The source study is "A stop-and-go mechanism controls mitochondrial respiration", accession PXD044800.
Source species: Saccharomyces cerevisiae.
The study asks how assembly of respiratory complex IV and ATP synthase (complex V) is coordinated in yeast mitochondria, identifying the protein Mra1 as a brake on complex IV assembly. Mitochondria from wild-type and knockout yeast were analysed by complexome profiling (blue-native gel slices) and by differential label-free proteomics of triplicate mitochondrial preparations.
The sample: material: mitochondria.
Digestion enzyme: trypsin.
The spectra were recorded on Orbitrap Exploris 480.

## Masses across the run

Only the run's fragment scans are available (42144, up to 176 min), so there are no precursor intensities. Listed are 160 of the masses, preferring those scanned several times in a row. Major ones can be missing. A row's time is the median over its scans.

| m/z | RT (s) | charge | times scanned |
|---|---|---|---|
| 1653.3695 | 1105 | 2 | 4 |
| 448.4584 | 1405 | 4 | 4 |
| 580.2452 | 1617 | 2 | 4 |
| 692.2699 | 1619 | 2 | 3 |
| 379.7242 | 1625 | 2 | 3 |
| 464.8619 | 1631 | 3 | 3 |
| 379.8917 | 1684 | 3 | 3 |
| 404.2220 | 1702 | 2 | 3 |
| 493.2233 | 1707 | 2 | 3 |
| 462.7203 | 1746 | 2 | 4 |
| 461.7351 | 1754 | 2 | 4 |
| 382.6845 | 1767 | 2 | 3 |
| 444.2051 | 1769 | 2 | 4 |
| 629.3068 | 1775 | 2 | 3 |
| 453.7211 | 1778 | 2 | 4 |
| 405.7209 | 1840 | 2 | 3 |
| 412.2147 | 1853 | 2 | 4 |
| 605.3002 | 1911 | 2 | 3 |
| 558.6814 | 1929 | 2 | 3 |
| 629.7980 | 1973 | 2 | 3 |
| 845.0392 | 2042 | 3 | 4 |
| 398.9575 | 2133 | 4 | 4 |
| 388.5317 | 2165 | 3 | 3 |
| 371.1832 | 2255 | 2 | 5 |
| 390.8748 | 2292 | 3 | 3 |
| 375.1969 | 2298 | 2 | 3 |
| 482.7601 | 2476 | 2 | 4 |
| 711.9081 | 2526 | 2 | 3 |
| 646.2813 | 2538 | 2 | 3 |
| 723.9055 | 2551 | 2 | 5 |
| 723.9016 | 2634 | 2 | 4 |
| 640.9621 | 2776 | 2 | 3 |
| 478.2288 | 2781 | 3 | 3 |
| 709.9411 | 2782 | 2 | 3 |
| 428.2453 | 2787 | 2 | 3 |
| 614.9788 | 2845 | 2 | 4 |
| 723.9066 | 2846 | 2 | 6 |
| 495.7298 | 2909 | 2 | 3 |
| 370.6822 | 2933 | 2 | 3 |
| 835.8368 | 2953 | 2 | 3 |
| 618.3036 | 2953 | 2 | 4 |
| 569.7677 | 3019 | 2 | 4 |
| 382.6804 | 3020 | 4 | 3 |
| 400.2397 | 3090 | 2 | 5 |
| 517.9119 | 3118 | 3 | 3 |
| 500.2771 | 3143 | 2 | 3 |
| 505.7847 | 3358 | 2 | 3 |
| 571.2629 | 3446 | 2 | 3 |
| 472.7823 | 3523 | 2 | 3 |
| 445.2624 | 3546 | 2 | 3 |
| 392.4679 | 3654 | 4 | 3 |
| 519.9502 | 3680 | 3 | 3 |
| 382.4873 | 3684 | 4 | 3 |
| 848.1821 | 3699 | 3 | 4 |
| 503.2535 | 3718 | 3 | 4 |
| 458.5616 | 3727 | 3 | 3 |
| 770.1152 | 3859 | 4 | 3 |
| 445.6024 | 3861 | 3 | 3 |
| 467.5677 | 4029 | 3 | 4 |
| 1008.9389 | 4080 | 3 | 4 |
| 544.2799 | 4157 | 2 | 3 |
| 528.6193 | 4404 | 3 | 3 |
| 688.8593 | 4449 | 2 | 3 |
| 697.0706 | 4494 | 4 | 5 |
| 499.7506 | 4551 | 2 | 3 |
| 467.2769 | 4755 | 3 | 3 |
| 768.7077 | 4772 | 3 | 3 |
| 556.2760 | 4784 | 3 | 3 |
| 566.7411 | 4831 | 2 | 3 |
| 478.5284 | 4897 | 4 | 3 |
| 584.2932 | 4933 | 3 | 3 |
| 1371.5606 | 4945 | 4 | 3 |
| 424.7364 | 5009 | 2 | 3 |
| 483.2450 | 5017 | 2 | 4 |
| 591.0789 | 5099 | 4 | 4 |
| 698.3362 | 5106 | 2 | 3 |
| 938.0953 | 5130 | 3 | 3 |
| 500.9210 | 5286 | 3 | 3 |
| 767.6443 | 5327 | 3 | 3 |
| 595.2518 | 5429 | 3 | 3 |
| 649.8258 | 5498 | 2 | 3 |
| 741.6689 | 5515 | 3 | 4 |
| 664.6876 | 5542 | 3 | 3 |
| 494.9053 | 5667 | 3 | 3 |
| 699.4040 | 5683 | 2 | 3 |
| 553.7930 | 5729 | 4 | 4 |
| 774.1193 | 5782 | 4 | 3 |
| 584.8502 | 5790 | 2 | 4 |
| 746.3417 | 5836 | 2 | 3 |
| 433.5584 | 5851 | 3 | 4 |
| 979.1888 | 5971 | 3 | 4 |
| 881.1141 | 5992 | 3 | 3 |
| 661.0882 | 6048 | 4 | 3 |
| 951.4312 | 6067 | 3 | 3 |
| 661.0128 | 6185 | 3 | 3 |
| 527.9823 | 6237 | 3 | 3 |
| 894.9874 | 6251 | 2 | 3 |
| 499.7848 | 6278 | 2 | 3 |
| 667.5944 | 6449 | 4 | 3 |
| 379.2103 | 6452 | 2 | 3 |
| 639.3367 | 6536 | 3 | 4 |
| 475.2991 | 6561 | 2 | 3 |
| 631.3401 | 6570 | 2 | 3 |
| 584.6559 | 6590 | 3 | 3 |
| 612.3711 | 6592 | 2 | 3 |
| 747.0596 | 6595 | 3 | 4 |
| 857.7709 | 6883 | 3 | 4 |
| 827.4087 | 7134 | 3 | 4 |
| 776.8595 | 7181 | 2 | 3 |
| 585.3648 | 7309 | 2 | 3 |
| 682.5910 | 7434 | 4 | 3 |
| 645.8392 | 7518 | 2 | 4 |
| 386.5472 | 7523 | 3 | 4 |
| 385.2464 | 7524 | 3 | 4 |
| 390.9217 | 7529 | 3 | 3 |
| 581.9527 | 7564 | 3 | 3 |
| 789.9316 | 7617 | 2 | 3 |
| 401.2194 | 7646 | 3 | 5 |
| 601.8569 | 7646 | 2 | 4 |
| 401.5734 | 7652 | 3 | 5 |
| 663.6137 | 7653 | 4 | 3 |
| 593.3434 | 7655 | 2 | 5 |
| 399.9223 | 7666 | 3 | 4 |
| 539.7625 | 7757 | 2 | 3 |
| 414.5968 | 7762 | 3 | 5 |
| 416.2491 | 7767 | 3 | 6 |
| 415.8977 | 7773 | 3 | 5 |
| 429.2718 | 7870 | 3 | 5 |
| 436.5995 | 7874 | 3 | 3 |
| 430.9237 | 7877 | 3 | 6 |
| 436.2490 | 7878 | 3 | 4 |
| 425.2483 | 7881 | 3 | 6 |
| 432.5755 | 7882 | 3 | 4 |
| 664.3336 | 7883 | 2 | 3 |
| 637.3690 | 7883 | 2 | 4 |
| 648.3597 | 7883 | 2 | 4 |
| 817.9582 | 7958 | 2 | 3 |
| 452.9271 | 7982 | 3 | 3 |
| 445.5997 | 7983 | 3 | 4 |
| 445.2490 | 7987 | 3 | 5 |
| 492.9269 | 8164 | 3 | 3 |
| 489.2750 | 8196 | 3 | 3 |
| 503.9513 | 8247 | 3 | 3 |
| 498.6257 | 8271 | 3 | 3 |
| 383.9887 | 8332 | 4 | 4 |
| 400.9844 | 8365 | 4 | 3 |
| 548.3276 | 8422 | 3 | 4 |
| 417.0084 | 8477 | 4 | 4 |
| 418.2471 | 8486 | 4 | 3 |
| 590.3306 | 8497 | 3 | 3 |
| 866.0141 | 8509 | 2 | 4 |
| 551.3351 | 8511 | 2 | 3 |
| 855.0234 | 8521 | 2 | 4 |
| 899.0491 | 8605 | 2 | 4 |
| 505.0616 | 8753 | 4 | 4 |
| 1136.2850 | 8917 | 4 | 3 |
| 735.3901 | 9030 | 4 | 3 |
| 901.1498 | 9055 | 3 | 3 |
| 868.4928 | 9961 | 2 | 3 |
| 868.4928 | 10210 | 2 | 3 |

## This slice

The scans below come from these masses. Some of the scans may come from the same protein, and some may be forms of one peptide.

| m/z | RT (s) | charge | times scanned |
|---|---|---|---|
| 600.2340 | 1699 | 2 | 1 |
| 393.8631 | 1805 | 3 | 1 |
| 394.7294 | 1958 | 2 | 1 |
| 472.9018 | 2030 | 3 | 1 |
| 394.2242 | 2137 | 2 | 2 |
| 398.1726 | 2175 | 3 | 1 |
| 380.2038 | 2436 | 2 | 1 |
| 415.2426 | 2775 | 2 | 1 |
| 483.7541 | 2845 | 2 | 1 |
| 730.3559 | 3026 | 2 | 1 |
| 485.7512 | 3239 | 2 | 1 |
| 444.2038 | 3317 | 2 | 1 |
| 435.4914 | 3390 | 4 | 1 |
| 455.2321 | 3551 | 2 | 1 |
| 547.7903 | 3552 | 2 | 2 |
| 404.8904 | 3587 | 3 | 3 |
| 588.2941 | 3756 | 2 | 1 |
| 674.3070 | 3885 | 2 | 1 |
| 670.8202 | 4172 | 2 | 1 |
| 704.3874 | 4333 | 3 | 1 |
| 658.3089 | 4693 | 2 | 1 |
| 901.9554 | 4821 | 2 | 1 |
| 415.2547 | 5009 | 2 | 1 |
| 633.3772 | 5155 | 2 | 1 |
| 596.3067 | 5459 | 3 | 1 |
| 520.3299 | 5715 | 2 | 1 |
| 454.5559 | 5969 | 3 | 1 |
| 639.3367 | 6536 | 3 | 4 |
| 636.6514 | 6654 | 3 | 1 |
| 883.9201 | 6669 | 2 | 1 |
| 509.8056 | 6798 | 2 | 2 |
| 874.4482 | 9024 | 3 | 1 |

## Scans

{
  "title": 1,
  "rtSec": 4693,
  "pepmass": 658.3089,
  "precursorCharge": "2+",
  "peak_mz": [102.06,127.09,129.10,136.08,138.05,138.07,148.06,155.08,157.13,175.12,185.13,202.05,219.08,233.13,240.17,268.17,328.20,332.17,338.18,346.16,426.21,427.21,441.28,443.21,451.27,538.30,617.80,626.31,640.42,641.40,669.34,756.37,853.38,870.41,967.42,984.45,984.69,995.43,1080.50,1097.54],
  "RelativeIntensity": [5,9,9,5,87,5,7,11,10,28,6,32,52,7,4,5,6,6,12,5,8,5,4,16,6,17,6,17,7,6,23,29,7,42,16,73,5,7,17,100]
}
What it could be:
- AM[Oxidation]LNNSMSLYR (confidence 99%)
Protein: Succinate dehydrogenase [ubiquinone] iron-sulfur subunit, mitochondrial (SDH2, P21801)
Annotation:
- y9, 1097.54
- y8, 984.45
- b2, 219.08
- y7, 870.41
- y6, 756.37
- y1, 175.12
- y5, 669.34
- y4, 538.30
- y9-NH3, 1080.50
- prec-CH4SO(2+), 626.31
- y8-NH3, 967.42
- y2, 338.18
- b2-CH4SO, 155.08
- y7-NH3, 853.38
- b3, 332.17
- y3, 451.27
- immonium Y, 136.08
- b3-CH4SO, 268.17

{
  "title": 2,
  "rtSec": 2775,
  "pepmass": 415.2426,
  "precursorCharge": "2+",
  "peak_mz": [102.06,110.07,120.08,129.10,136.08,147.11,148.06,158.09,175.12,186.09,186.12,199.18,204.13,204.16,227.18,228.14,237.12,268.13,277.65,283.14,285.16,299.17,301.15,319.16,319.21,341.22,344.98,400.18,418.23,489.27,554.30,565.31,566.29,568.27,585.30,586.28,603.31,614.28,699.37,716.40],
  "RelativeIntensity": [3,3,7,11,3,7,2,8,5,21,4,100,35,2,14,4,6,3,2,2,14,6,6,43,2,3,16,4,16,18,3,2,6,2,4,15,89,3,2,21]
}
What it could be:
- LINAVDGK (confidence 99%)
Protein: Cytochrome B pre-mRNA-processing protein 6 (CBP6, P07253)
Annotation:
- a2, 199.18
- y6, 603.31
- y3, 319.16
- y2, 204.13
- internal NA, 186.09
- y7, 716.40
- y5, 489.27
- y4, 418.23
- y6-NH3, 586.28
- b2, 227.18
- y1-H2O, 129.10
- internal NA-CO, 158.09
- y1, 147.11
- y3-H2O, 301.15
- internal INA, 299.17
- internal NAVD, 400.18
- y6-H2O, 585.30
- y2-H2O, 186.12
- internal IN, 228.14
- b3, 341.22
- y7-NH3, 699.37

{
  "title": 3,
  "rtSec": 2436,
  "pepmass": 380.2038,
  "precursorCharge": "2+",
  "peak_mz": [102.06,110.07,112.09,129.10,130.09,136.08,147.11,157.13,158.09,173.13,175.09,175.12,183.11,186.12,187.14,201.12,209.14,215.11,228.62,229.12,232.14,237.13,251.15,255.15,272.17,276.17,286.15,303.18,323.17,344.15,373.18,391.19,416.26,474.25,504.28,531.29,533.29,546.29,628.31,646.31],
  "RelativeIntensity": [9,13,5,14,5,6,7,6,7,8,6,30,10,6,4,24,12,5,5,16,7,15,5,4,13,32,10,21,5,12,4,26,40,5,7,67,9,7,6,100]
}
What it could be:
- IDDIAGR (confidence 99%)
Protein: MICOS subunit MIC26 (MIC26, P50087)
Annotation:
- y6, 646.31
- y5, 531.29
- y4, 416.26
- y1, 175.12
- a2, 201.12
- y3, 303.18
- b2, 229.12
- b3, 344.15
- y3-NH3, 286.15
- y2, 232.14
- y1-NH3, 158.09
- y6-H2O, 628.31
- y2-NH3, 215.11
- immonium R-NH3, 112.09

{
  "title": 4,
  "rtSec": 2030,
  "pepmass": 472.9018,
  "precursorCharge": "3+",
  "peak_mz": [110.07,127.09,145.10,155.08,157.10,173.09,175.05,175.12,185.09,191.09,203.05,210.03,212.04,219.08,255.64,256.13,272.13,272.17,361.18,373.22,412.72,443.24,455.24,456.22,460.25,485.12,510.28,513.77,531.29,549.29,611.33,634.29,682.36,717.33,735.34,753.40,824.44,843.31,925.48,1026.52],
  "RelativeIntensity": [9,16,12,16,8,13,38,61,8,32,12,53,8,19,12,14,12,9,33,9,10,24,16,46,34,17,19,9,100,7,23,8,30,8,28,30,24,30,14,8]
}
What it could be:
- M[Oxidation]ATATTAAATHTPR (confidence 99%)
Protein: Succinate dehydrogenase [ubiquinone] iron-sulfur subunit, mitochondrial (SDH2, P21801)
Annotation:
- y1, 175.12
- a2, 191.09
- y6, 682.36
- y7, 753.40
- b8, 735.34
- y8, 824.44
- y5, 611.33
- b2, 219.08
- y4, 510.28
- b2-CH4SO, 155.08
- y9, 925.48
- b3-CH4SO, 256.13
- internal AT, 173.09
- internal AT-CO, 145.10
- y4(2+), 255.64
- y8(2+), 412.72
- y3, 373.22
- y10(2+), 513.77
- y2, 272.17
- immonium H, 110.07
- y10, 1026.52
- b8-H2O, 717.33
- y11(2+), 549.29

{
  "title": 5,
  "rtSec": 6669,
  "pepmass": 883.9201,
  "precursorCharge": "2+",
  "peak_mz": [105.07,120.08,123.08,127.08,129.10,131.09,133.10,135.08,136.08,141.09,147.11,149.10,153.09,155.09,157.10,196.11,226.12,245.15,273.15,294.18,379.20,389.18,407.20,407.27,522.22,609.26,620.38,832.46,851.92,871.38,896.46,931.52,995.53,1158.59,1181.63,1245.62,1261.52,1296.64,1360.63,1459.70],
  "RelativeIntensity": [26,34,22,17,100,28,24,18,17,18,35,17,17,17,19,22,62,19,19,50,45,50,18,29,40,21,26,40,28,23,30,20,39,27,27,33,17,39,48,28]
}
What it could be:
- [Formyl]-SKYDSYVM[Oxidation]ENVLFK (confidence 90%)
Protein: Probable 2-methylcitrate dehydratase (PDH1, Q12428)
Annotation:
- y1-H2O, 129.10
- b2-H2O, 226.12
- b3-H2O, 389.18
- y2, 294.18
- y11, 1360.63
- a3, 379.20
- y7-CH4SO, 832.46
- b4, 522.22
- y8, 995.53
- y1, 147.11
- immonium F, 120.08
- y10, 1245.62
- y7, 896.46
- y3, 407.27
- prec-CH4SO(2+), 851.92
- y10-CH4SO, 1181.63
- y9, 1158.59
- y5, 620.38
- b7, 871.38
- b5, 609.26
- y8-CH4SO, 931.52
- b3, 407.20
- immonium Y, 136.08
- b10, 1261.52

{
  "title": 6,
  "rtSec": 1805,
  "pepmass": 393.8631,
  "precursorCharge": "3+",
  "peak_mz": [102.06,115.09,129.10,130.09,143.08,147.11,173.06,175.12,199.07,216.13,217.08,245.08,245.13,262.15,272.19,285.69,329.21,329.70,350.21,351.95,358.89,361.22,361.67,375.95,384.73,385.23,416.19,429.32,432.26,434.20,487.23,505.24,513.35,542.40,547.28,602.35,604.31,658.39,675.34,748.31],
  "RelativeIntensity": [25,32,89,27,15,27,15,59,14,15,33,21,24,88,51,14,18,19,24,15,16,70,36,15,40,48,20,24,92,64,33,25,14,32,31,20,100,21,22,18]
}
What it could be:
- KSW[Dioxidation]AAGDAVSR (confidence 90%)
Protein: Probable 2-methylcitrate dehydratase (PDH1, Q12428)
Annotation:
- y6, 604.31
- y4, 432.26
- y2, 262.15
- y3, 361.22
- b3, 434.20
- y1, 175.12
- b4-H2O, 487.23
- internal AA-CO, 115.09
- y5, 547.28
- b4, 505.24
- y2-NH3, 245.13
- y7, 675.34
- b3-H2O, 416.19
- b7, 748.31
- b2, 216.13
- internal AA, 143.08
- internal GD, 173.06

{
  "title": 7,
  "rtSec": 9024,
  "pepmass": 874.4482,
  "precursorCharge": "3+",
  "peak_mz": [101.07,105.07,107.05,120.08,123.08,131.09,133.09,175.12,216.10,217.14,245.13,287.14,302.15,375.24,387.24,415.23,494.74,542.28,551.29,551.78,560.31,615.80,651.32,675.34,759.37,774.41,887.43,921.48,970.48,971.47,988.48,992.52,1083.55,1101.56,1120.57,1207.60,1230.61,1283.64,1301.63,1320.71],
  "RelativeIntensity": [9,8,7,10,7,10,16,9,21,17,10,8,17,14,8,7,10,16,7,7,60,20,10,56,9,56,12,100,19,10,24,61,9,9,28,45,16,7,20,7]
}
What it could be:
- MLGLSQEQTIEALSQAFVDGQSLR (confidence 99%)
Protein: Probable 2-methylcitrate dehydratase (PDH1, Q12428)
Annotation:
- y8, 921.48
- y9, 992.52
- y5, 560.31
- y6, 675.34
- y7, 774.41
- y11, 1207.60
- y10, 1120.57
- b9, 988.48
- internal SQ, 216.10
- b12, 1301.63
- b9-H2O, 970.48
- b3, 302.15
- a2, 217.14
- b11, 1230.61
- y3, 375.24
- b8, 887.43
- b9-NH3, 971.47
- immonium F, 120.08
- b2, 245.13
- b10-H2O, 1083.55
- b10, 1101.56
- y1, 175.12
- immonium Q, 101.07
- b7, 759.37
- internal SQA, 287.14
- a4, 387.24
- y12, 1320.71
- y10-H2O(2+), 551.78
- b4, 415.23
- b12-H2O, 1283.64

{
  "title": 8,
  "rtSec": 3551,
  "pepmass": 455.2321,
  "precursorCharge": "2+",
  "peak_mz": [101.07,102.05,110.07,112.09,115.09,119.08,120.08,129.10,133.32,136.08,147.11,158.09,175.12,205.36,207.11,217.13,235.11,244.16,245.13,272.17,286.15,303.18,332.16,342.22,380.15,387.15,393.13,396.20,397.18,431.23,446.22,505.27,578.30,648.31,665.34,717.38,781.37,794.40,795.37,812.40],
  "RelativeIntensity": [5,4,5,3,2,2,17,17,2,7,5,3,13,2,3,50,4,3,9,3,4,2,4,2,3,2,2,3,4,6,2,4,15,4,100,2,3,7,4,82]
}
What it could be:
- PFSFQQR (confidence 99%)
Protein: Probable 2-methylcitrate dehydratase (PDH1, Q12428)
Annotation:
- y5, 665.34
- y6, 812.40
- a2, 217.13
- immonium F, 120.08
- y4, 578.30
- y1, 175.12
- b2, 245.13
- y6-H2O, 794.40
- y3, 431.23
- immonium Q, 101.07
- y6-NH3, 795.37
- internal FS, 235.11
- y2-NH3, 286.15
- y5-NH3, 648.31
- b3, 332.16
- y1-NH3, 158.09
- immonium R-NH3, 112.09
- internal FS-CO, 207.11
- y2, 303.18

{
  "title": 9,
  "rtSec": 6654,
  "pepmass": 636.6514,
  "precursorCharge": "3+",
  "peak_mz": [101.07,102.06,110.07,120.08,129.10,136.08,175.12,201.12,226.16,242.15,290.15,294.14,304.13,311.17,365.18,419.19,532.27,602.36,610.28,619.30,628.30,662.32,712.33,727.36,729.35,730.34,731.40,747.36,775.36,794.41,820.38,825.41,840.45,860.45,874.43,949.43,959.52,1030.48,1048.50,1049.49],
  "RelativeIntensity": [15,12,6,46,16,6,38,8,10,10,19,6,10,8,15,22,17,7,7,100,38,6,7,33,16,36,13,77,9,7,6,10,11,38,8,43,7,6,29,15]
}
What it could be:
- SSFPKDGTEVLQSIEDR (confidence 99%)
Protein: Succinate dehydrogenase [ubiquinone] iron-sulfur subunit, mitochondrial (SDH2, P21801)
Annotation:
- y5, 619.30
- y6, 747.36
- immonium F, 120.08
- b9, 949.43
- y7, 860.45
- internal PKDGTE, 628.30
- y1, 175.12
- y6-NH3, 730.34
- b10, 1048.50
- b4, 419.19
- y2, 290.15
- y4, 532.27
- y6-H2O, 729.35
- immonium Q, 101.07
- y6-H2O(2+), 365.18
- immonium E, 102.06
- b3-H2O, 304.13
- internal LQ, 242.15
- internal PK, 226.16
- internal SI, 201.12
- y8, 959.52
- b8, 820.38
- b6, 662.32
- a3, 294.14
- b10-H2O, 1030.48

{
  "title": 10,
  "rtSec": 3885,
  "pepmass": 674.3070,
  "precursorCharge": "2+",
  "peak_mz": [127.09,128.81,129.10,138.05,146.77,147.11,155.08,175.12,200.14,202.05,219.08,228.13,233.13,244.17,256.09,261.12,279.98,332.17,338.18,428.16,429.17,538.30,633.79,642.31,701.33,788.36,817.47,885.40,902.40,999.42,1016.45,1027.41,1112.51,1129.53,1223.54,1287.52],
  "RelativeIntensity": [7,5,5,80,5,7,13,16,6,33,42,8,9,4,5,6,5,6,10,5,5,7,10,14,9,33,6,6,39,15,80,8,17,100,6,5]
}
Compared with scan 1, the neutral mass is about 32.00 Da heavier. The peaks in common include scan 1's b2, b3, y1, y2 and y4. Shifted by that mass: that scan's y5 to 701.33, y6 to 788.36, y7 to 902.40, y8 to 1016.45, y9 to 1129.53.
What it could be:
- AM[Oxidation]LNNSM[Dioxidation]SLYR (confidence 90%)
Protein: Succinate dehydrogenase [ubiquinone] iron-sulfur subunit, mitochondrial (SDH2, P21801)
Annotation:
- y9, 1129.53
- y8, 1016.45
- b2, 219.08
- y7, 902.40
- y6, 788.36
- y9-NH3, 1112.51
- y1, 175.12
- y8-NH3, 999.42
- prec-CH4SO(2+), 642.31
- b2-CH4SO, 155.08
- y2, 338.18
- y5, 701.33
- internal LN, 228.13
- y4, 538.30
- b3, 332.17
- internal LN-CO, 200.14

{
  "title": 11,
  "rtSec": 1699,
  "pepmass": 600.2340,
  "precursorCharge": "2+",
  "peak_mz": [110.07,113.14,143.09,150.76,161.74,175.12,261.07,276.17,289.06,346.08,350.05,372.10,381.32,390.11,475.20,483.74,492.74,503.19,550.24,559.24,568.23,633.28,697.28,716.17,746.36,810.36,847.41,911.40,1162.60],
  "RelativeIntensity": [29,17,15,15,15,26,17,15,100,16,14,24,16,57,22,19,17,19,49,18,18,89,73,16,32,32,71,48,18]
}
What it could be:
- C[Trioxidation]HTIM[Oxidation]NC[Carbamidomethyl]TR (confidence 85%)
- anything else (confidence 15%)
Protein: Succinate dehydrogenase [ubiquinone] iron-sulfur subunit, mitochondrial (SDH2, P21801)
Annotation:
- b2, 289.06
- y5-CH4SO, 633.28
- y5, 697.28
- y7-CH4SO, 847.41
- b3, 390.11
- y4, 550.24
- y7, 911.40
- y6, 810.36
- y6-CH4SO, 746.36
- immonium H, 110.07
- y1, 175.12
- b3-H2O, 372.10
- a4, 475.20
- b4, 503.19
- prec-CH4SO(2+), 568.23
- a2, 261.07
- y2, 276.17

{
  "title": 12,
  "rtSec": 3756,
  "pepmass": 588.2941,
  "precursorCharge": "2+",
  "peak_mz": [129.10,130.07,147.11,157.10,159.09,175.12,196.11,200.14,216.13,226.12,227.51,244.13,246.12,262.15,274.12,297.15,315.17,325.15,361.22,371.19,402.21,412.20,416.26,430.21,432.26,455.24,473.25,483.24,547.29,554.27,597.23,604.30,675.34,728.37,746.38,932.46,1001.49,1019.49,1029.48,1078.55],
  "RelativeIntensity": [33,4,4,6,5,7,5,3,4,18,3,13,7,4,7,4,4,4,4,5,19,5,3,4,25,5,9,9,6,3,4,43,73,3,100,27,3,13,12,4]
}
What it could be:
- [Formyl]-KSWAAGDAVSR (confidence 45%)
- K[Formyl]SWAAGDAVSR (confidence 40%)
Positional isomers that this scan does not fully resolve.
Protein: Probable 2-methylcitrate dehydratase (PDH1, Q12428)
Annotation, assuming the first:
- y8, 746.38
- y7, 675.34
- y6, 604.30
- a1, 129.10
- y9, 932.46
- y4, 432.26
- a3, 402.21
- b2-H2O, 226.12
- y10, 1019.49
- b2, 244.13
- b4-H2O, 483.24
- internal SW, 274.12
- y1, 175.12
- internal SW-CO, 246.12
- y5, 547.29
- b1, 157.10
- immonium W, 159.09
- b3-H2O, 412.20
- b3, 430.21
- y2, 262.15
- y3, 361.22
- a2, 216.13
- y8-H2O, 728.37
- b5-H2O, 554.27

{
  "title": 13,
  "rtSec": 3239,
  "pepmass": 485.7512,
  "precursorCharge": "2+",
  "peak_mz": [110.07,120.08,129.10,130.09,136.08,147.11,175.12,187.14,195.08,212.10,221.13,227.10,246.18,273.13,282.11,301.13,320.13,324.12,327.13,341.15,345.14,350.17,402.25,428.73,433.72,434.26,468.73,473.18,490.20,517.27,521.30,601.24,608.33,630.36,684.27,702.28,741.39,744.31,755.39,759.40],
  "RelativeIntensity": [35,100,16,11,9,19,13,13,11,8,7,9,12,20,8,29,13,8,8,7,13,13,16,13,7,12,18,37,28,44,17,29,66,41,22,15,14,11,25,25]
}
What it could be:
- NPEIDNLR (confidence 99%)
Protein: Probable 2-methylcitrate dehydratase (PDH1, Q12428)
Annotation:
- y4, 517.27
- y5, 630.36
- y6, 759.40
- y3, 402.25
- y6-H2O, 741.39
- y7(2+), 428.73
- y1, 175.12
- b2-NH3, 195.08
- b2, 212.10
- b3-NH3, 324.12
- b3, 341.15

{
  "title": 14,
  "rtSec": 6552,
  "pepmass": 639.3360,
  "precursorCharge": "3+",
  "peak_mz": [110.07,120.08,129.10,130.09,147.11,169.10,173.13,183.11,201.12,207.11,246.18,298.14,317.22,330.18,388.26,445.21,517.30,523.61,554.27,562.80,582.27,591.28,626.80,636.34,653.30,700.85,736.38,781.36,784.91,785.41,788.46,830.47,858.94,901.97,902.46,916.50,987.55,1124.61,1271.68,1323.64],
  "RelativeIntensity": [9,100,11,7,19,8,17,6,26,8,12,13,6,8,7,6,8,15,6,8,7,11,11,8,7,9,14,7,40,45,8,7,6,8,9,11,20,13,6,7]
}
What it could be:
- ISFPAEFHAQTAVEAAVK (confidence 99%)
Protein: Probable 2-methylcitrate dehydratase (PDH1, Q12428)
Annotation:
- immonium F, 120.08
- y15(2+) 13C, 785.41
- y15(2+), 784.91
- b2, 201.12
- y10, 987.55
- y1, 147.11
- a2, 173.13
- y15(3+), 523.61
- y14(2+), 736.38
- y11, 1124.61
- internal PAE, 298.14
- y2, 246.18
- y1-H2O, 129.10
- y9, 916.50
- y13(2+), 700.85
- immonium H, 110.07
- y12(2+), 636.34
- b3-H2O, 330.18
- y11(2+), 562.80
- y8, 788.46
- y5, 517.30
- internal PA, 169.10
- y17(2+), 901.97
- y1-NH3, 130.09
- y4, 388.26
- internal PAEFHA, 653.30
- y12, 1271.68
- b2-H2O, 183.11
- internal FPAE, 445.21
- y3, 317.22

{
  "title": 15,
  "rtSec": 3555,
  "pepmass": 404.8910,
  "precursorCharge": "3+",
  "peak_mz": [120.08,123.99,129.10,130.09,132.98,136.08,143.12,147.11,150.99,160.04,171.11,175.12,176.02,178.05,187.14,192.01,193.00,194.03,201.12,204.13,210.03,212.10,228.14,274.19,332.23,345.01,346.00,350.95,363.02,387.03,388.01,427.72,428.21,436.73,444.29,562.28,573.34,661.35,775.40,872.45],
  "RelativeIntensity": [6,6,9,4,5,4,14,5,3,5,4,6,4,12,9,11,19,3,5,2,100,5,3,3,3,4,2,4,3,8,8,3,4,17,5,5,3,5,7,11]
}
What it could be:
- VAGLPNVDDKGK (confidence 99%)
Protein: Cytochrome B pre-mRNA-processing protein 6 (CBP6, P07253)
Annotation:
- y8(2+), 436.73
- a2, 143.12
- y8, 872.45
- y1-H2O, 129.10
- y7, 775.40
- y1, 147.11
- y6, 661.35
- y5, 562.28
- b2, 171.11
- y8-NH3(2+), 428.21
- y1-NH3, 130.09
- b3, 228.14
- y8-H2O(2+), 427.72
- y3, 332.23
- y2, 204.13

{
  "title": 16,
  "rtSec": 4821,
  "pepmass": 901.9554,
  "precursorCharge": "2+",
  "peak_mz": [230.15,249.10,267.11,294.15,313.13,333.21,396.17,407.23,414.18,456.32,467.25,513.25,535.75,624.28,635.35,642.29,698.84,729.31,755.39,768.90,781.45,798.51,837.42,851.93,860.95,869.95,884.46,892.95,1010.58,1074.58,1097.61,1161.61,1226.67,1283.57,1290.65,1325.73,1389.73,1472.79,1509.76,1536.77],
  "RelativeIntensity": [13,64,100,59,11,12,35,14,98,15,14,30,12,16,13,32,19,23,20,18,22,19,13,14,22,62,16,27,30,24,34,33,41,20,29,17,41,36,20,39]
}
What it could be:
- EHFVESPDKVDLIM[Oxidation]K (confidence 99%)
Protein: Probable 2-methylcitrate dehydratase (PDH1, Q12428)
Annotation:
- b2, 267.11
- b3, 414.18
- b2-H2O, 249.10
- prec-CH4SO(2+), 869.95
- y2, 294.15
- y12, 1389.73
- y13, 1536.77
- y13-CH4SO, 1472.79
- b3-H2O, 396.17
- y10-CH4SO, 1097.61
- y10, 1161.61
- b5, 642.29
- y9-CH4SO, 1010.58
- b4, 513.25
- y11, 1290.65
- prec-H2O(2+), 892.95
- y9, 1074.58
- b6, 729.31
- b11, 1283.57
- b13(2+), 755.39
- b13, 1509.76
- b12(2+), 698.84
- y13(2+), 768.90
- y12-CH4SO, 1325.73
- b5-H2O, 624.28
- y4-CH4SO, 456.32
- y3, 407.23
- y5, 635.35
- y14(2+), 837.42
- y2-CH4SO, 230.15

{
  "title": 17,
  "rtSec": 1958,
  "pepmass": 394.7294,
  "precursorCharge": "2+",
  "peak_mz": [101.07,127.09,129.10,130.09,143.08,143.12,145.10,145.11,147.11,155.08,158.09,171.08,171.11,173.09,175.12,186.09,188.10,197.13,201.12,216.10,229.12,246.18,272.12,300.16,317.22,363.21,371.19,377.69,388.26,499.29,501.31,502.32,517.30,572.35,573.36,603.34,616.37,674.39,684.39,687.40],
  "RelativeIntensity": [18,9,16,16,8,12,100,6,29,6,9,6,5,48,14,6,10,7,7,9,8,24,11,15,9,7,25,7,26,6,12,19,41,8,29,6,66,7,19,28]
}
Compared with scan 14, the neutral mass is about 1127.54 Da lighter. Shared peaks include that scan's y1, y2, y3, y4 and y5.
What it could be:
- TAVEAAVK (confidence 99%)
Protein: Probable 2-methylcitrate dehydratase (PDH1, Q12428)
Annotation:
- a2, 145.10
- y6, 616.37
- b2, 173.09
- y5, 517.30
- y1, 147.11
- y7, 687.40
- y4, 388.26
- internal AVEA, 371.19
- y2, 246.18
- y1-H2O, 129.10
- y1-NH3, 130.09
- internal AVE, 300.16
- internal AV-CO, 143.12
- internal EAA, 272.12
- y3, 317.22
- internal AA, 143.08
- internal VE, 229.12
- internal VE-CO, 201.12
- b2-H2O, 155.08
- y5-H2O, 499.29
- internal AV, 171.11

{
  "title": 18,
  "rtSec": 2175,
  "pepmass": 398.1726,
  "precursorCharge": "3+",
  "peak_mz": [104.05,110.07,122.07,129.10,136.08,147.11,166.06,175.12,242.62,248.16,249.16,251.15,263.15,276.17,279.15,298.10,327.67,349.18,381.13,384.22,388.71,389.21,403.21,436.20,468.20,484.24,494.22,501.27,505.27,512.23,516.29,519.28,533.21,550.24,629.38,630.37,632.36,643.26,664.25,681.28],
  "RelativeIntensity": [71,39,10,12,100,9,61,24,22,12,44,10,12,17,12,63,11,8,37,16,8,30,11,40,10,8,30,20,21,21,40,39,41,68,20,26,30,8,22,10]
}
Against scan 11, the neutral mass is about 6.96 Da lighter. Recurring here: scan 11's y1, y2 and y4.
What it could be:
- C[Carbamidomethyl]HTIMNC[Carbamidomethyl]TR (confidence 99%)
Protein: Succinate dehydrogenase [ubiquinone] iron-sulfur subunit, mitochondrial (SDH2, P21801)
Annotation:
- immonium M, 104.05
- y4, 550.24
- b2, 298.10
- y4-NH3, 533.21
- y3, 436.20
- immonium H, 110.07
- b3-H2O, 381.13
- b4-H2O, 494.22
- y1, 175.12
- y5-NH3, 664.25
- b4, 512.23
- y2, 276.17
- y5, 681.28
- b5, 643.26
- a4, 484.24

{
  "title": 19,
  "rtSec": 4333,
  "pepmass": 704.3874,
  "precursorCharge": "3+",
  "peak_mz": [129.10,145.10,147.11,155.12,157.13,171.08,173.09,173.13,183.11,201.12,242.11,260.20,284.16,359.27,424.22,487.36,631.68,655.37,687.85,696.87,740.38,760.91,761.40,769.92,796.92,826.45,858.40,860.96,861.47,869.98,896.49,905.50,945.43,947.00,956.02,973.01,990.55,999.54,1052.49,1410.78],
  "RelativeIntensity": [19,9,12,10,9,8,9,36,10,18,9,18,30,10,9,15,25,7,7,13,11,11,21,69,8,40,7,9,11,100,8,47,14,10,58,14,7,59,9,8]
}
What it could be:
- LSTASIQTNERPNPDKVLK (confidence 99%)
Protein: Probable 2-methylcitrate dehydratase (PDH1, Q12428)
Annotation:
- y15(2+), 869.98
- y13(2+), 769.92
- y18(2+), 999.54
- y17(2+), 956.02
- y16(2+), 905.50
- y14(2+), 826.45
- a2, 173.13
- b3-H2O, 284.16
- y13-NH3(2+), 761.40
- y1-H2O, 129.10
- y2, 260.20
- b2, 201.12
- y4, 487.36
- y1, 147.11
- y15-NH3(2+), 861.47
- y13-H2O(2+), 760.91
- b2-H2O, 183.11
- y17-H2O(2+), 947.00
- y3, 359.27
- internal TA-CO, 145.10
- internal TA, 173.09
- y15-H2O(2+), 860.96
- y12, 1410.78
- y16-H2O(2+), 896.49
- y11(2+), 655.37
- y18-H2O(2+), 990.55

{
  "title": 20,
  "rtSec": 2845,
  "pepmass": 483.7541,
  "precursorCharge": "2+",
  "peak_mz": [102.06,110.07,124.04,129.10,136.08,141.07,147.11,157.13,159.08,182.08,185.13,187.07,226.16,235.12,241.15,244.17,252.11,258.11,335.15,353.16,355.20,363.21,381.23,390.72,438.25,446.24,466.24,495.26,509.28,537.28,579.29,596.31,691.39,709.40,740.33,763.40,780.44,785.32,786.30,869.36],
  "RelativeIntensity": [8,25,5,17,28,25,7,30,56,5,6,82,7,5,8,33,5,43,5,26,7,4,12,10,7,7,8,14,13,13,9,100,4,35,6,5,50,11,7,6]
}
What it could be: none found

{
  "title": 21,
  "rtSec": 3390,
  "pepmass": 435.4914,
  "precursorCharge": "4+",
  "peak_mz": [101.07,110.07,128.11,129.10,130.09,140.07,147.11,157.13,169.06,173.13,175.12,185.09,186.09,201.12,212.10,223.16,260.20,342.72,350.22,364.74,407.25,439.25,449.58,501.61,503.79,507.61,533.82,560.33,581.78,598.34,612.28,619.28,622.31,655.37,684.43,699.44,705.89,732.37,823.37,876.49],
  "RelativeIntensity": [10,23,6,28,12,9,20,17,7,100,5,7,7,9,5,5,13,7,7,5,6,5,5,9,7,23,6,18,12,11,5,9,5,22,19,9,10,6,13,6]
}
Compared with scan 19, this peptide measures about 372.20 Da lighter. Recurring here: scan 19's y1, y2 and y11(2+).
What it could be:
- SIQTNERPNPDKVLK (confidence 99%)
Protein: Probable 2-methylcitrate dehydratase (PDH1, Q12428)
Annotation:
- a2, 173.13
- y1-H2O, 129.10
- y11(2+), 655.37
- y1, 147.11
- y2, 260.20
- y1-NH3, 130.09
- y10(2+), 598.34
- immonium Q, 101.07
- y12(2+), 705.89
- b2, 201.12
- y6, 699.44
- y6(2+), 350.22
- y9(2+), 533.82
- y7(2+), 407.25
- internal PN, 212.10

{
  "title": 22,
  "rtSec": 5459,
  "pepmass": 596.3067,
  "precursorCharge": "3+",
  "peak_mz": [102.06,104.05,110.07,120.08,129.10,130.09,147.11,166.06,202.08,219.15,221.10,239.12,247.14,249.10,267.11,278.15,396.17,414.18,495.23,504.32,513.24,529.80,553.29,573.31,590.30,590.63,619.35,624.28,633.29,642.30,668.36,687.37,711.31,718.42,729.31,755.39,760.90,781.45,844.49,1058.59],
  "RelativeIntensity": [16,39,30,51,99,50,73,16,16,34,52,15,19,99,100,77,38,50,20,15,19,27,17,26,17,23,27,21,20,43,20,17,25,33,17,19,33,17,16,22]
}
Compared with scan 16, this peptide measures about 16.00 Da lighter. Shared peaks include scan 16's b2, b3, b4, b5, b6 and b13(2+). Shifted by that mass, divided by the ion's charge: scan 16's y2 to 278.15, y5 to 619.35, y9 to 1058.59, y13(2+) to 760.90.
What it could be:
- EHFVESPDKVDLIMK (confidence 99%)
Protein: Probable 2-methylcitrate dehydratase (PDH1, Q12428)
Annotation:
- b2, 267.11
- b2-H2O, 249.10
- y1-H2O, 129.10
- y2, 278.15
- y1, 147.11
- immonium F, 120.08
- b3, 414.18
- y1-NH3, 130.09
- b5, 642.30
- immonium M, 104.05
- b3-H2O, 396.17
- internal FV-CO, 219.15
- y13(2+), 760.90
- y6, 718.42
- immonium H, 110.07
- y9(2+), 529.80
- y5, 619.35
- y10(2+), 573.31
- b6-H2O, 711.31
- prec-NH3(3+), 590.63
- y9, 1058.59
- b5-H2O, 624.28
- b4-H2O, 495.23
- internal PDKVDL, 668.36
- b11-H2O(2+), 633.29
- internal FV, 247.14
- b13(2+), 755.39
- b4, 513.24
- b6, 729.31
- y14(3+), 553.29
- prec-H2O(3+), 590.30
- y12(2+), 687.37
- a1, 102.06
- a2, 239.12
- y4, 504.32

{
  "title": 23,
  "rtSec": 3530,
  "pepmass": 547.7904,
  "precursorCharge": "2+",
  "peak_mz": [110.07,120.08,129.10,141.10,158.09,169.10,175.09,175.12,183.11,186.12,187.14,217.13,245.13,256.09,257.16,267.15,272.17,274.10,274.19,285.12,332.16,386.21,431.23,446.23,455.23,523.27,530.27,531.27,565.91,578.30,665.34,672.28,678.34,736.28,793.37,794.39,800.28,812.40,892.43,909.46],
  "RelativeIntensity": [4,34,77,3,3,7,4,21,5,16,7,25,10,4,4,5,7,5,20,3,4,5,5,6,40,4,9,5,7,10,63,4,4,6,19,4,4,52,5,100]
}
Against scan 8, this peptide measures about 185.12 Da heavier. Shared peaks include that scan's y1, y3, y4, y5 and y6.
What it could be:
- GKPFSFQQR (confidence 99%)
Protein: Probable 2-methylcitrate dehydratase (PDH1, Q12428)
Annotation:
- y7, 909.46
- y5, 665.34
- y6, 812.40
- y7(2+), 455.23
- immonium F, 120.08
- internal PF-CO, 217.13
- y1, 175.12
- b2, 186.12
- internal PF, 245.13
- y4, 578.30
- b2-NH3, 169.10
- y7-H2O(2+), 446.23
- y3, 431.23
- y7-NH3, 892.43
- internal PFS, 332.16
- y1-NH3, 158.09

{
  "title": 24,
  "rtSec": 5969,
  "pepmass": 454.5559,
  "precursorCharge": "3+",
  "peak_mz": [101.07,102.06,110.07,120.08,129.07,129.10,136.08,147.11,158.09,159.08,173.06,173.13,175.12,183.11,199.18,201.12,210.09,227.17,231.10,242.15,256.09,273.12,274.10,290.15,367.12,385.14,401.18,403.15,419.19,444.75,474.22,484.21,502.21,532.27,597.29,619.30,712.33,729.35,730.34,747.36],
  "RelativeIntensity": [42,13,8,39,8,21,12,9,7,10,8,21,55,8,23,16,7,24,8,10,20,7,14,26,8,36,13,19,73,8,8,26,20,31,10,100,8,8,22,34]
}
Relative to scan 9, the neutral mass is about 546.29 Da lighter. The peaks in common include that scan's y1, y2, y4, y5 and y6. Moved by the same mass: that scan's b9 to 403.15 (b4 here), b10 to 502.21 (b5 here).
What it could be:
- DGTEVLQSIEDR (confidence 99%)
Protein: Succinate dehydrogenase [ubiquinone] iron-sulfur subunit, mitochondrial (SDH2, P21801)
Annotation:
- y5, 619.30
- y3, 419.19
- y1, 175.12
- immonium Q, 101.07
- b4-H2O, 385.14
- y6, 747.36
- y4, 532.27
- b5-H2O, 484.21
- y2, 290.15
- internal SI-CO, 173.13
- b3-H2O, 256.09
- b5, 502.21
- b4, 403.15
- internal SI, 201.12
- b3, 274.10
- immonium E, 102.06
- y3-H2O, 401.18
- b6-H2O, 597.29
- internal LQ, 242.15
- internal GT, 159.08
- internal TE, 231.10
- internal SI-H2O, 183.11
- a5, 474.22
- b2, 173.06
- y6-H2O, 729.35
- y2-NH3, 273.12
- y1-NH3, 158.09

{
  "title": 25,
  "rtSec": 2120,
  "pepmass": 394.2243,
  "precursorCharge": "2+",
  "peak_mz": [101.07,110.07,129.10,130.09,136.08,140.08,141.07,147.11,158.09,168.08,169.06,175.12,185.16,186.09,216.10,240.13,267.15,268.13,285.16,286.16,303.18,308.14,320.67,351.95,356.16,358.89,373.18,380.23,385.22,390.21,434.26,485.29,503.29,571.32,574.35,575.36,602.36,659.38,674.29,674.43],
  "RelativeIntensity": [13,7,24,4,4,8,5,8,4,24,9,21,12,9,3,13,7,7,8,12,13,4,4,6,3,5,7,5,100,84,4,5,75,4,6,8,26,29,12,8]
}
What it could be:
- QGVLSQR (confidence 99%)
Protein: MICOS subunit MIC26 (MIC26, P50087)
Annotation:
- prec-H2O(2+), 385.22
- y3, 390.21
- y4, 503.29
- y6, 659.38
- y5, 602.36
- b2-H2O, 168.08
- y1, 175.12
- a1, 101.07
- y2, 303.18
- b2-NH3, 169.06
- b2, 186.09
- b3, 285.16
- b3-NH3, 268.13
- b3-H2O, 267.15
- y3-NH3, 373.18
- b4-H2O, 380.23
- y4-H2O, 485.29
- a2, 158.09
- internal SQ, 216.10

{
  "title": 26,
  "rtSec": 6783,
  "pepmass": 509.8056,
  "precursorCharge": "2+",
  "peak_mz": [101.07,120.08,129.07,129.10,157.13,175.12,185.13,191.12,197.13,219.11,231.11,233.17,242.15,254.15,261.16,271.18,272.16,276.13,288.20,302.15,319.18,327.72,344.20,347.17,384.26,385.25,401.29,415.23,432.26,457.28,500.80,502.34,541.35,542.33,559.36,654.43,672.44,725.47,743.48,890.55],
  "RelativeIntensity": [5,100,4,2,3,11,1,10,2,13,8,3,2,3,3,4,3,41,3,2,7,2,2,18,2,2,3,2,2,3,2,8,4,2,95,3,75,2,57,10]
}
What it could be:
- GAFAIGTLIR (confidence 99%)
Protein: Probable 2-methylcitrate dehydratase (PDH1, Q12428)
Annotation:
- immonium F, 120.08
- y5, 559.36
- y6, 672.44
- y7, 743.48
- b3, 276.13
- b4, 347.17
- internal AF, 219.11
- y1, 175.12
- internal AF-CO, 191.12
- y8, 890.55
- y4, 502.34
- a4, 319.18
- a2, 101.07
- y2-NH3, 271.18
- y5-H2O, 541.35
- b2, 129.07
- internal AI-CO, 157.13
- internal IGT-H2O, 254.15
- y3, 401.29
- y6-H2O, 654.43
- y2, 288.20
- internal IGT, 272.16
- internal IGTL, 385.25
- y7-H2O, 725.47
- y5-NH3, 542.33
- prec-H2O(2+), 500.80
- internal AIG, 242.15
- y3-NH3, 384.26
- y6-H2O(2+), 327.72
- internal AI, 185.13

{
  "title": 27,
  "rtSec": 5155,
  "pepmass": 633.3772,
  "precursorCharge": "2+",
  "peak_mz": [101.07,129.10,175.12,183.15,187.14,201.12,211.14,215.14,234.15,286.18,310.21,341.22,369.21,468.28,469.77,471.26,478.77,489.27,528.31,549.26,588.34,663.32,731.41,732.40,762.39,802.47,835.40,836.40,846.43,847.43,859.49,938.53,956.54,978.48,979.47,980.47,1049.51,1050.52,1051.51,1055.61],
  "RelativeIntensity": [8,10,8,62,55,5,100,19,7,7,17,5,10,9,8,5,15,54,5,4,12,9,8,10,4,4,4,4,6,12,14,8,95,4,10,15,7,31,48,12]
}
What it could be:
- PIVPGTIVPSGTK (confidence 99%)
Protein: Probable 2-methylcitrate dehydratase (PDH1, Q12428)
Annotation:
- b2, 211.14
- y10, 956.54
- a2, 183.15
- internal TI-CO, 187.14
- y5, 489.27
- internal TI, 215.14
- b3, 310.21
- y10(2+), 478.77
- y9, 859.49
- y11, 1055.61
- y6, 588.34
- internal PGTI, 369.21
- y1-H2O, 129.10
- internal PGTIV, 468.28
- y10-H2O(2+), 469.77
- y10-H2O, 938.53
- y5-H2O, 471.26
- y11(2+), 528.31
- y8, 802.47

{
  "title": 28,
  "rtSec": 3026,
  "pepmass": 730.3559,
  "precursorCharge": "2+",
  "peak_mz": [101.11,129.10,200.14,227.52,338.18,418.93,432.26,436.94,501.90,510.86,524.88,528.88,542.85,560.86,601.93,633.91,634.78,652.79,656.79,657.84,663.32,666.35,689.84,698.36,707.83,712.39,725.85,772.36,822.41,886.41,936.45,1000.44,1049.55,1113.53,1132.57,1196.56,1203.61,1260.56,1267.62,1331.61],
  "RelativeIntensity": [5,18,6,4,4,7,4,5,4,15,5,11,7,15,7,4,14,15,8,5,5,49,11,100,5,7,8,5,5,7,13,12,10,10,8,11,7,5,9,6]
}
What it could be:
- KAM[Oxidation]LNNSM[Oxidation]SLYR (confidence 99%)
Protein: Succinate dehydrogenase [ubiquinone] iron-sulfur subunit, mitochondrial (SDH2, P21801)
Annotation:
- prec-CH4SO(2+), 698.36
- b11-NH3(2+), 634.78
- y8-CH4SO, 936.45
- y8, 1000.44
- y10-CH4SO, 1196.56
- y9, 1113.53
- y7, 886.41
- y11, 1331.61
- b2, 200.14
- y6, 772.36
- y10, 1260.56
- a1, 101.11
- y2, 338.18

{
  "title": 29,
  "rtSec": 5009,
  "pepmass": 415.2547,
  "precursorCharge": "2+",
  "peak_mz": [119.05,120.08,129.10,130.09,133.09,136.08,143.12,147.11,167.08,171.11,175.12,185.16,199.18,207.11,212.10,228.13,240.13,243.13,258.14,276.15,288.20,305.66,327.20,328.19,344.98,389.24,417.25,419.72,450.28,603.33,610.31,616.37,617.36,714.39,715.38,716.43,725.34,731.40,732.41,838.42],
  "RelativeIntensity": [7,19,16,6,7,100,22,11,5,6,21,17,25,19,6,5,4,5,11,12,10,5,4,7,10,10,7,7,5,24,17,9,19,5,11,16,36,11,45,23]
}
What it could be:
- LIDVLEK (confidence 65%)
- LVN[Deamidated]LLEK (confidence 20%)
- anything else (confidence 15%)
Another sequence also explains some of the peaks.
Annotation, assuming the first:
- a2, 199.18
- y5, 603.33
- y1-H2O, 129.10
- y2, 276.15
- y1, 147.11
- y2-H2O, 258.14
- y3, 389.24
- y1-NH3, 130.09

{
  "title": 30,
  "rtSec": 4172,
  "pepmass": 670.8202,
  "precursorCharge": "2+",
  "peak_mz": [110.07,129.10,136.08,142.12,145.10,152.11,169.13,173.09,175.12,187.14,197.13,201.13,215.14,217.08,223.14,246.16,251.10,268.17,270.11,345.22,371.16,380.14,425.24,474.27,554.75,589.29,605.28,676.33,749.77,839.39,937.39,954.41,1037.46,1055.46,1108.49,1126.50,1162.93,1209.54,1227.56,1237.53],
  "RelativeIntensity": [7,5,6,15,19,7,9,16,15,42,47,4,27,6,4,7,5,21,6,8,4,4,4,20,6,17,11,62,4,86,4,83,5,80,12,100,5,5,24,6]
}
What it could be:
- LTATDYSDEVAR (confidence 99%)
Protein: Probable 2-methylcitrate dehydratase (PDH1, Q12428)
Annotation:
- y10, 1126.50
- y7, 839.39
- y8, 954.41
- y9, 1055.46
- y6, 676.33
- b2-H2O, 197.13
- a2, 187.14
- b2, 215.14
- y11, 1227.56
- b3-H2O, 268.17
- y4, 474.27
- internal TA-CO, 145.10
- y5, 589.29
- internal TA, 173.09
- y1, 175.12
- y10-H2O, 1108.49
- y11-H2O(2+), 605.28
- y3, 345.22
- y2, 246.16
- immonium Y, 136.08
- internal TD, 217.08
- y10-H2O(2+), 554.75
- y9-H2O, 1037.46
- y11-H2O, 1209.54
- internal YS, 251.10
- y8-NH3, 937.39

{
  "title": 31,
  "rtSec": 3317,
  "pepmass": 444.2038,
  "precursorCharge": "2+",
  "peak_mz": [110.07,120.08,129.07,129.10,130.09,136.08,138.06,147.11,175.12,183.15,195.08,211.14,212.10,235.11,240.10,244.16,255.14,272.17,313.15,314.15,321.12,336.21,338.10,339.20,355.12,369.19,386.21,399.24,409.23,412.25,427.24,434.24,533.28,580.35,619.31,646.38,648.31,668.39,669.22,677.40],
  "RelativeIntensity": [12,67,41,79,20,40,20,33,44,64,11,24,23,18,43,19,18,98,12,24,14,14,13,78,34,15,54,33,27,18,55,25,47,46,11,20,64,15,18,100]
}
What it could be:
- [Gln->pyro-Glu]-QQDFNPR (confidence 99%)
Protein: Inner membrane mitoribosome receptor MBA1, mitochondrial (MBA1, P38300)
Annotation:
- y2, 272.17
- immonium F, 120.08
- y5, 648.31
- y3, 386.21
- y4, 533.28
- y1, 175.12
- b2, 240.10
- b3, 355.12
- a2, 212.10
- y2-NH3, 255.14
- y3-NH3, 369.19
- b3-NH3, 338.10

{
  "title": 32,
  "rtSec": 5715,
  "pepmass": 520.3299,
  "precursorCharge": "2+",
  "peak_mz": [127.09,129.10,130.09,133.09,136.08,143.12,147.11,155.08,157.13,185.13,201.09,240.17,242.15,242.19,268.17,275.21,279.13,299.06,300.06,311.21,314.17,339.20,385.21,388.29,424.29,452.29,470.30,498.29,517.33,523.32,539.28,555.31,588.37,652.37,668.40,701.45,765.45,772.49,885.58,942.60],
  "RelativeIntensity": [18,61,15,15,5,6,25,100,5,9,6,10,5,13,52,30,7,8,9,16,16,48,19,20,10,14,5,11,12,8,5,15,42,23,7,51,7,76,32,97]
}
What it could be:
- PGLAIAEIKK (confidence 99%)
Protein: Succinate dehydrogenase [ubiquinone] iron-sulfur subunit, mitochondrial (SDH2, P21801)
Annotation:
- b2, 155.08
- y9, 942.60
- y7, 772.49
- y1-H2O, 129.10
- b3, 268.17
- y6, 701.45
- b4, 339.20
- y5, 588.37
- y8, 885.58
- y2, 275.21
- y1, 147.11
- b7, 652.37
- y3, 388.29
- internal AIAE, 385.21
- a2, 127.09
- internal IAE, 314.17
- a4, 311.21
- y1-NH3, 130.09
- b5, 452.29
- internal IK, 242.19
- y4, 517.33
- a3, 240.17
- a5, 424.29
- internal LA, 185.13
- b6, 523.32
- b8, 765.45
- internal AE, 201.09
- internal GLA, 242.15
- internal LA-CO, 157.13

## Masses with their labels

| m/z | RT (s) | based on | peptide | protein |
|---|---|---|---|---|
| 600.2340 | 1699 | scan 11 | C[Trioxidation]HTIM[Oxidation]NC[Carbamidomethyl]TR | SDH2 |
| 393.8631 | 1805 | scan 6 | KSW[Dioxidation]AAGDAVSR | PDH1 |
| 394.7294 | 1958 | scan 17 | TAVEAAVK | PDH1 |
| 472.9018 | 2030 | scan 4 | M[Oxidation]ATATTAAATHTPR | SDH2 |
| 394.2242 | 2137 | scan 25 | QGVLSQR | MIC26 |
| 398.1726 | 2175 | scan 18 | C[Carbamidomethyl]HTIMNC[Carbamidomethyl]TR | SDH2 |
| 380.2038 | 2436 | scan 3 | IDDIAGR | MIC26 |
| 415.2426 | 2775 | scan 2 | LINAVDGK | CBP6 |
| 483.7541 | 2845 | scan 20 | no label | - |
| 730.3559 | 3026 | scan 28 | KAM[Oxidation]LNNSM[Oxidation]SLYR | SDH2 |
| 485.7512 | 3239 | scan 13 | NPEIDNLR | PDH1 |
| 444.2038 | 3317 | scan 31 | [Gln->pyro-Glu]-QQDFNPR | MBA1 |
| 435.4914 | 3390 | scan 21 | SIQTNERPNPDKVLK | PDH1 |
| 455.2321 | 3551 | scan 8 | PFSFQQR | PDH1 |
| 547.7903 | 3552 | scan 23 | GKPFSFQQR | PDH1 |
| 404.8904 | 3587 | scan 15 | VAGLPNVDDKGK | CBP6 |
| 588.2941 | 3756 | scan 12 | [Formyl]-KSWAAGDAVSR (site uncertain) | PDH1 |
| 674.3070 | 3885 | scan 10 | AM[Oxidation]LNNSM[Dioxidation]SLYR | SDH2 |
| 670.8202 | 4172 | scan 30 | LTATDYSDEVAR | PDH1 |
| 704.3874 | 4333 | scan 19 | LSTASIQTNERPNPDKVLK | PDH1 |
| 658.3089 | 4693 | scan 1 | AM[Oxidation]LNNSMSLYR | SDH2 |
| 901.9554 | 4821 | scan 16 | EHFVESPDKVDLIM[Oxidation]K | PDH1 |
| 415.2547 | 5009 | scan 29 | LIDVLEK (uncertain) | - |
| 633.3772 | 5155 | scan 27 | PIVPGTIVPSGTK | PDH1 |
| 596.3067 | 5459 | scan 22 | EHFVESPDKVDLIMK | PDH1 |
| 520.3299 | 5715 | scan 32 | PGLAIAEIKK | SDH2 |
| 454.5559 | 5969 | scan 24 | DGTEVLQSIEDR | SDH2 |
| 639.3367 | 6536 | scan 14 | ISFPAEFHAQTAVEAAVK | PDH1 |
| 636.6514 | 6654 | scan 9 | SSFPKDGTEVLQSIEDR | SDH2 |
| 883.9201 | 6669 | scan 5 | [Formyl]-SKYDSYVM[Oxidation]ENVLFK | PDH1 |
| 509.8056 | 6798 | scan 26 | GAFAIGTLIR | PDH1 |
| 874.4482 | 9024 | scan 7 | MLGLSQEQTIEALSQAFVDGQSLR | PDH1 |

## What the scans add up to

- Scans 1, 4, 9, 10, 11, 18, 24, 28 and 32: 7 peptides of Succinate dehydrogenase [ubiquinone] iron-sulfur subunit, mitochondrial (SDH2, P21801). These scans cover residues 19-32, 154-170, 224-244 and 252-261 of its 266 residues.
- Scans 2 and 15: 2 peptides of Cytochrome B pre-mRNA-processing protein 6 (CBP6, P07253). These scans cover residues 43-54 and 139-146 of its 162 residues.
- Scans 3 and 25: 2 peptides of MICOS subunit MIC26 (MIC26, P50087). These scans cover residues 41-47 and 91-97 of its 233 residues.
- Scans 5, 6, 7, 8, 12, 13, 14, 16, 17, 19, 21, 22, 23, 26, 27 and 30: 14 peptides of Probable 2-methylcitrate dehydratase (PDH1, Q12428). These scans cover residues 24-42, 88-100, 113-122, 214-237, 249-259, 293-333, 392-411 and 480-494 of its 516 residues.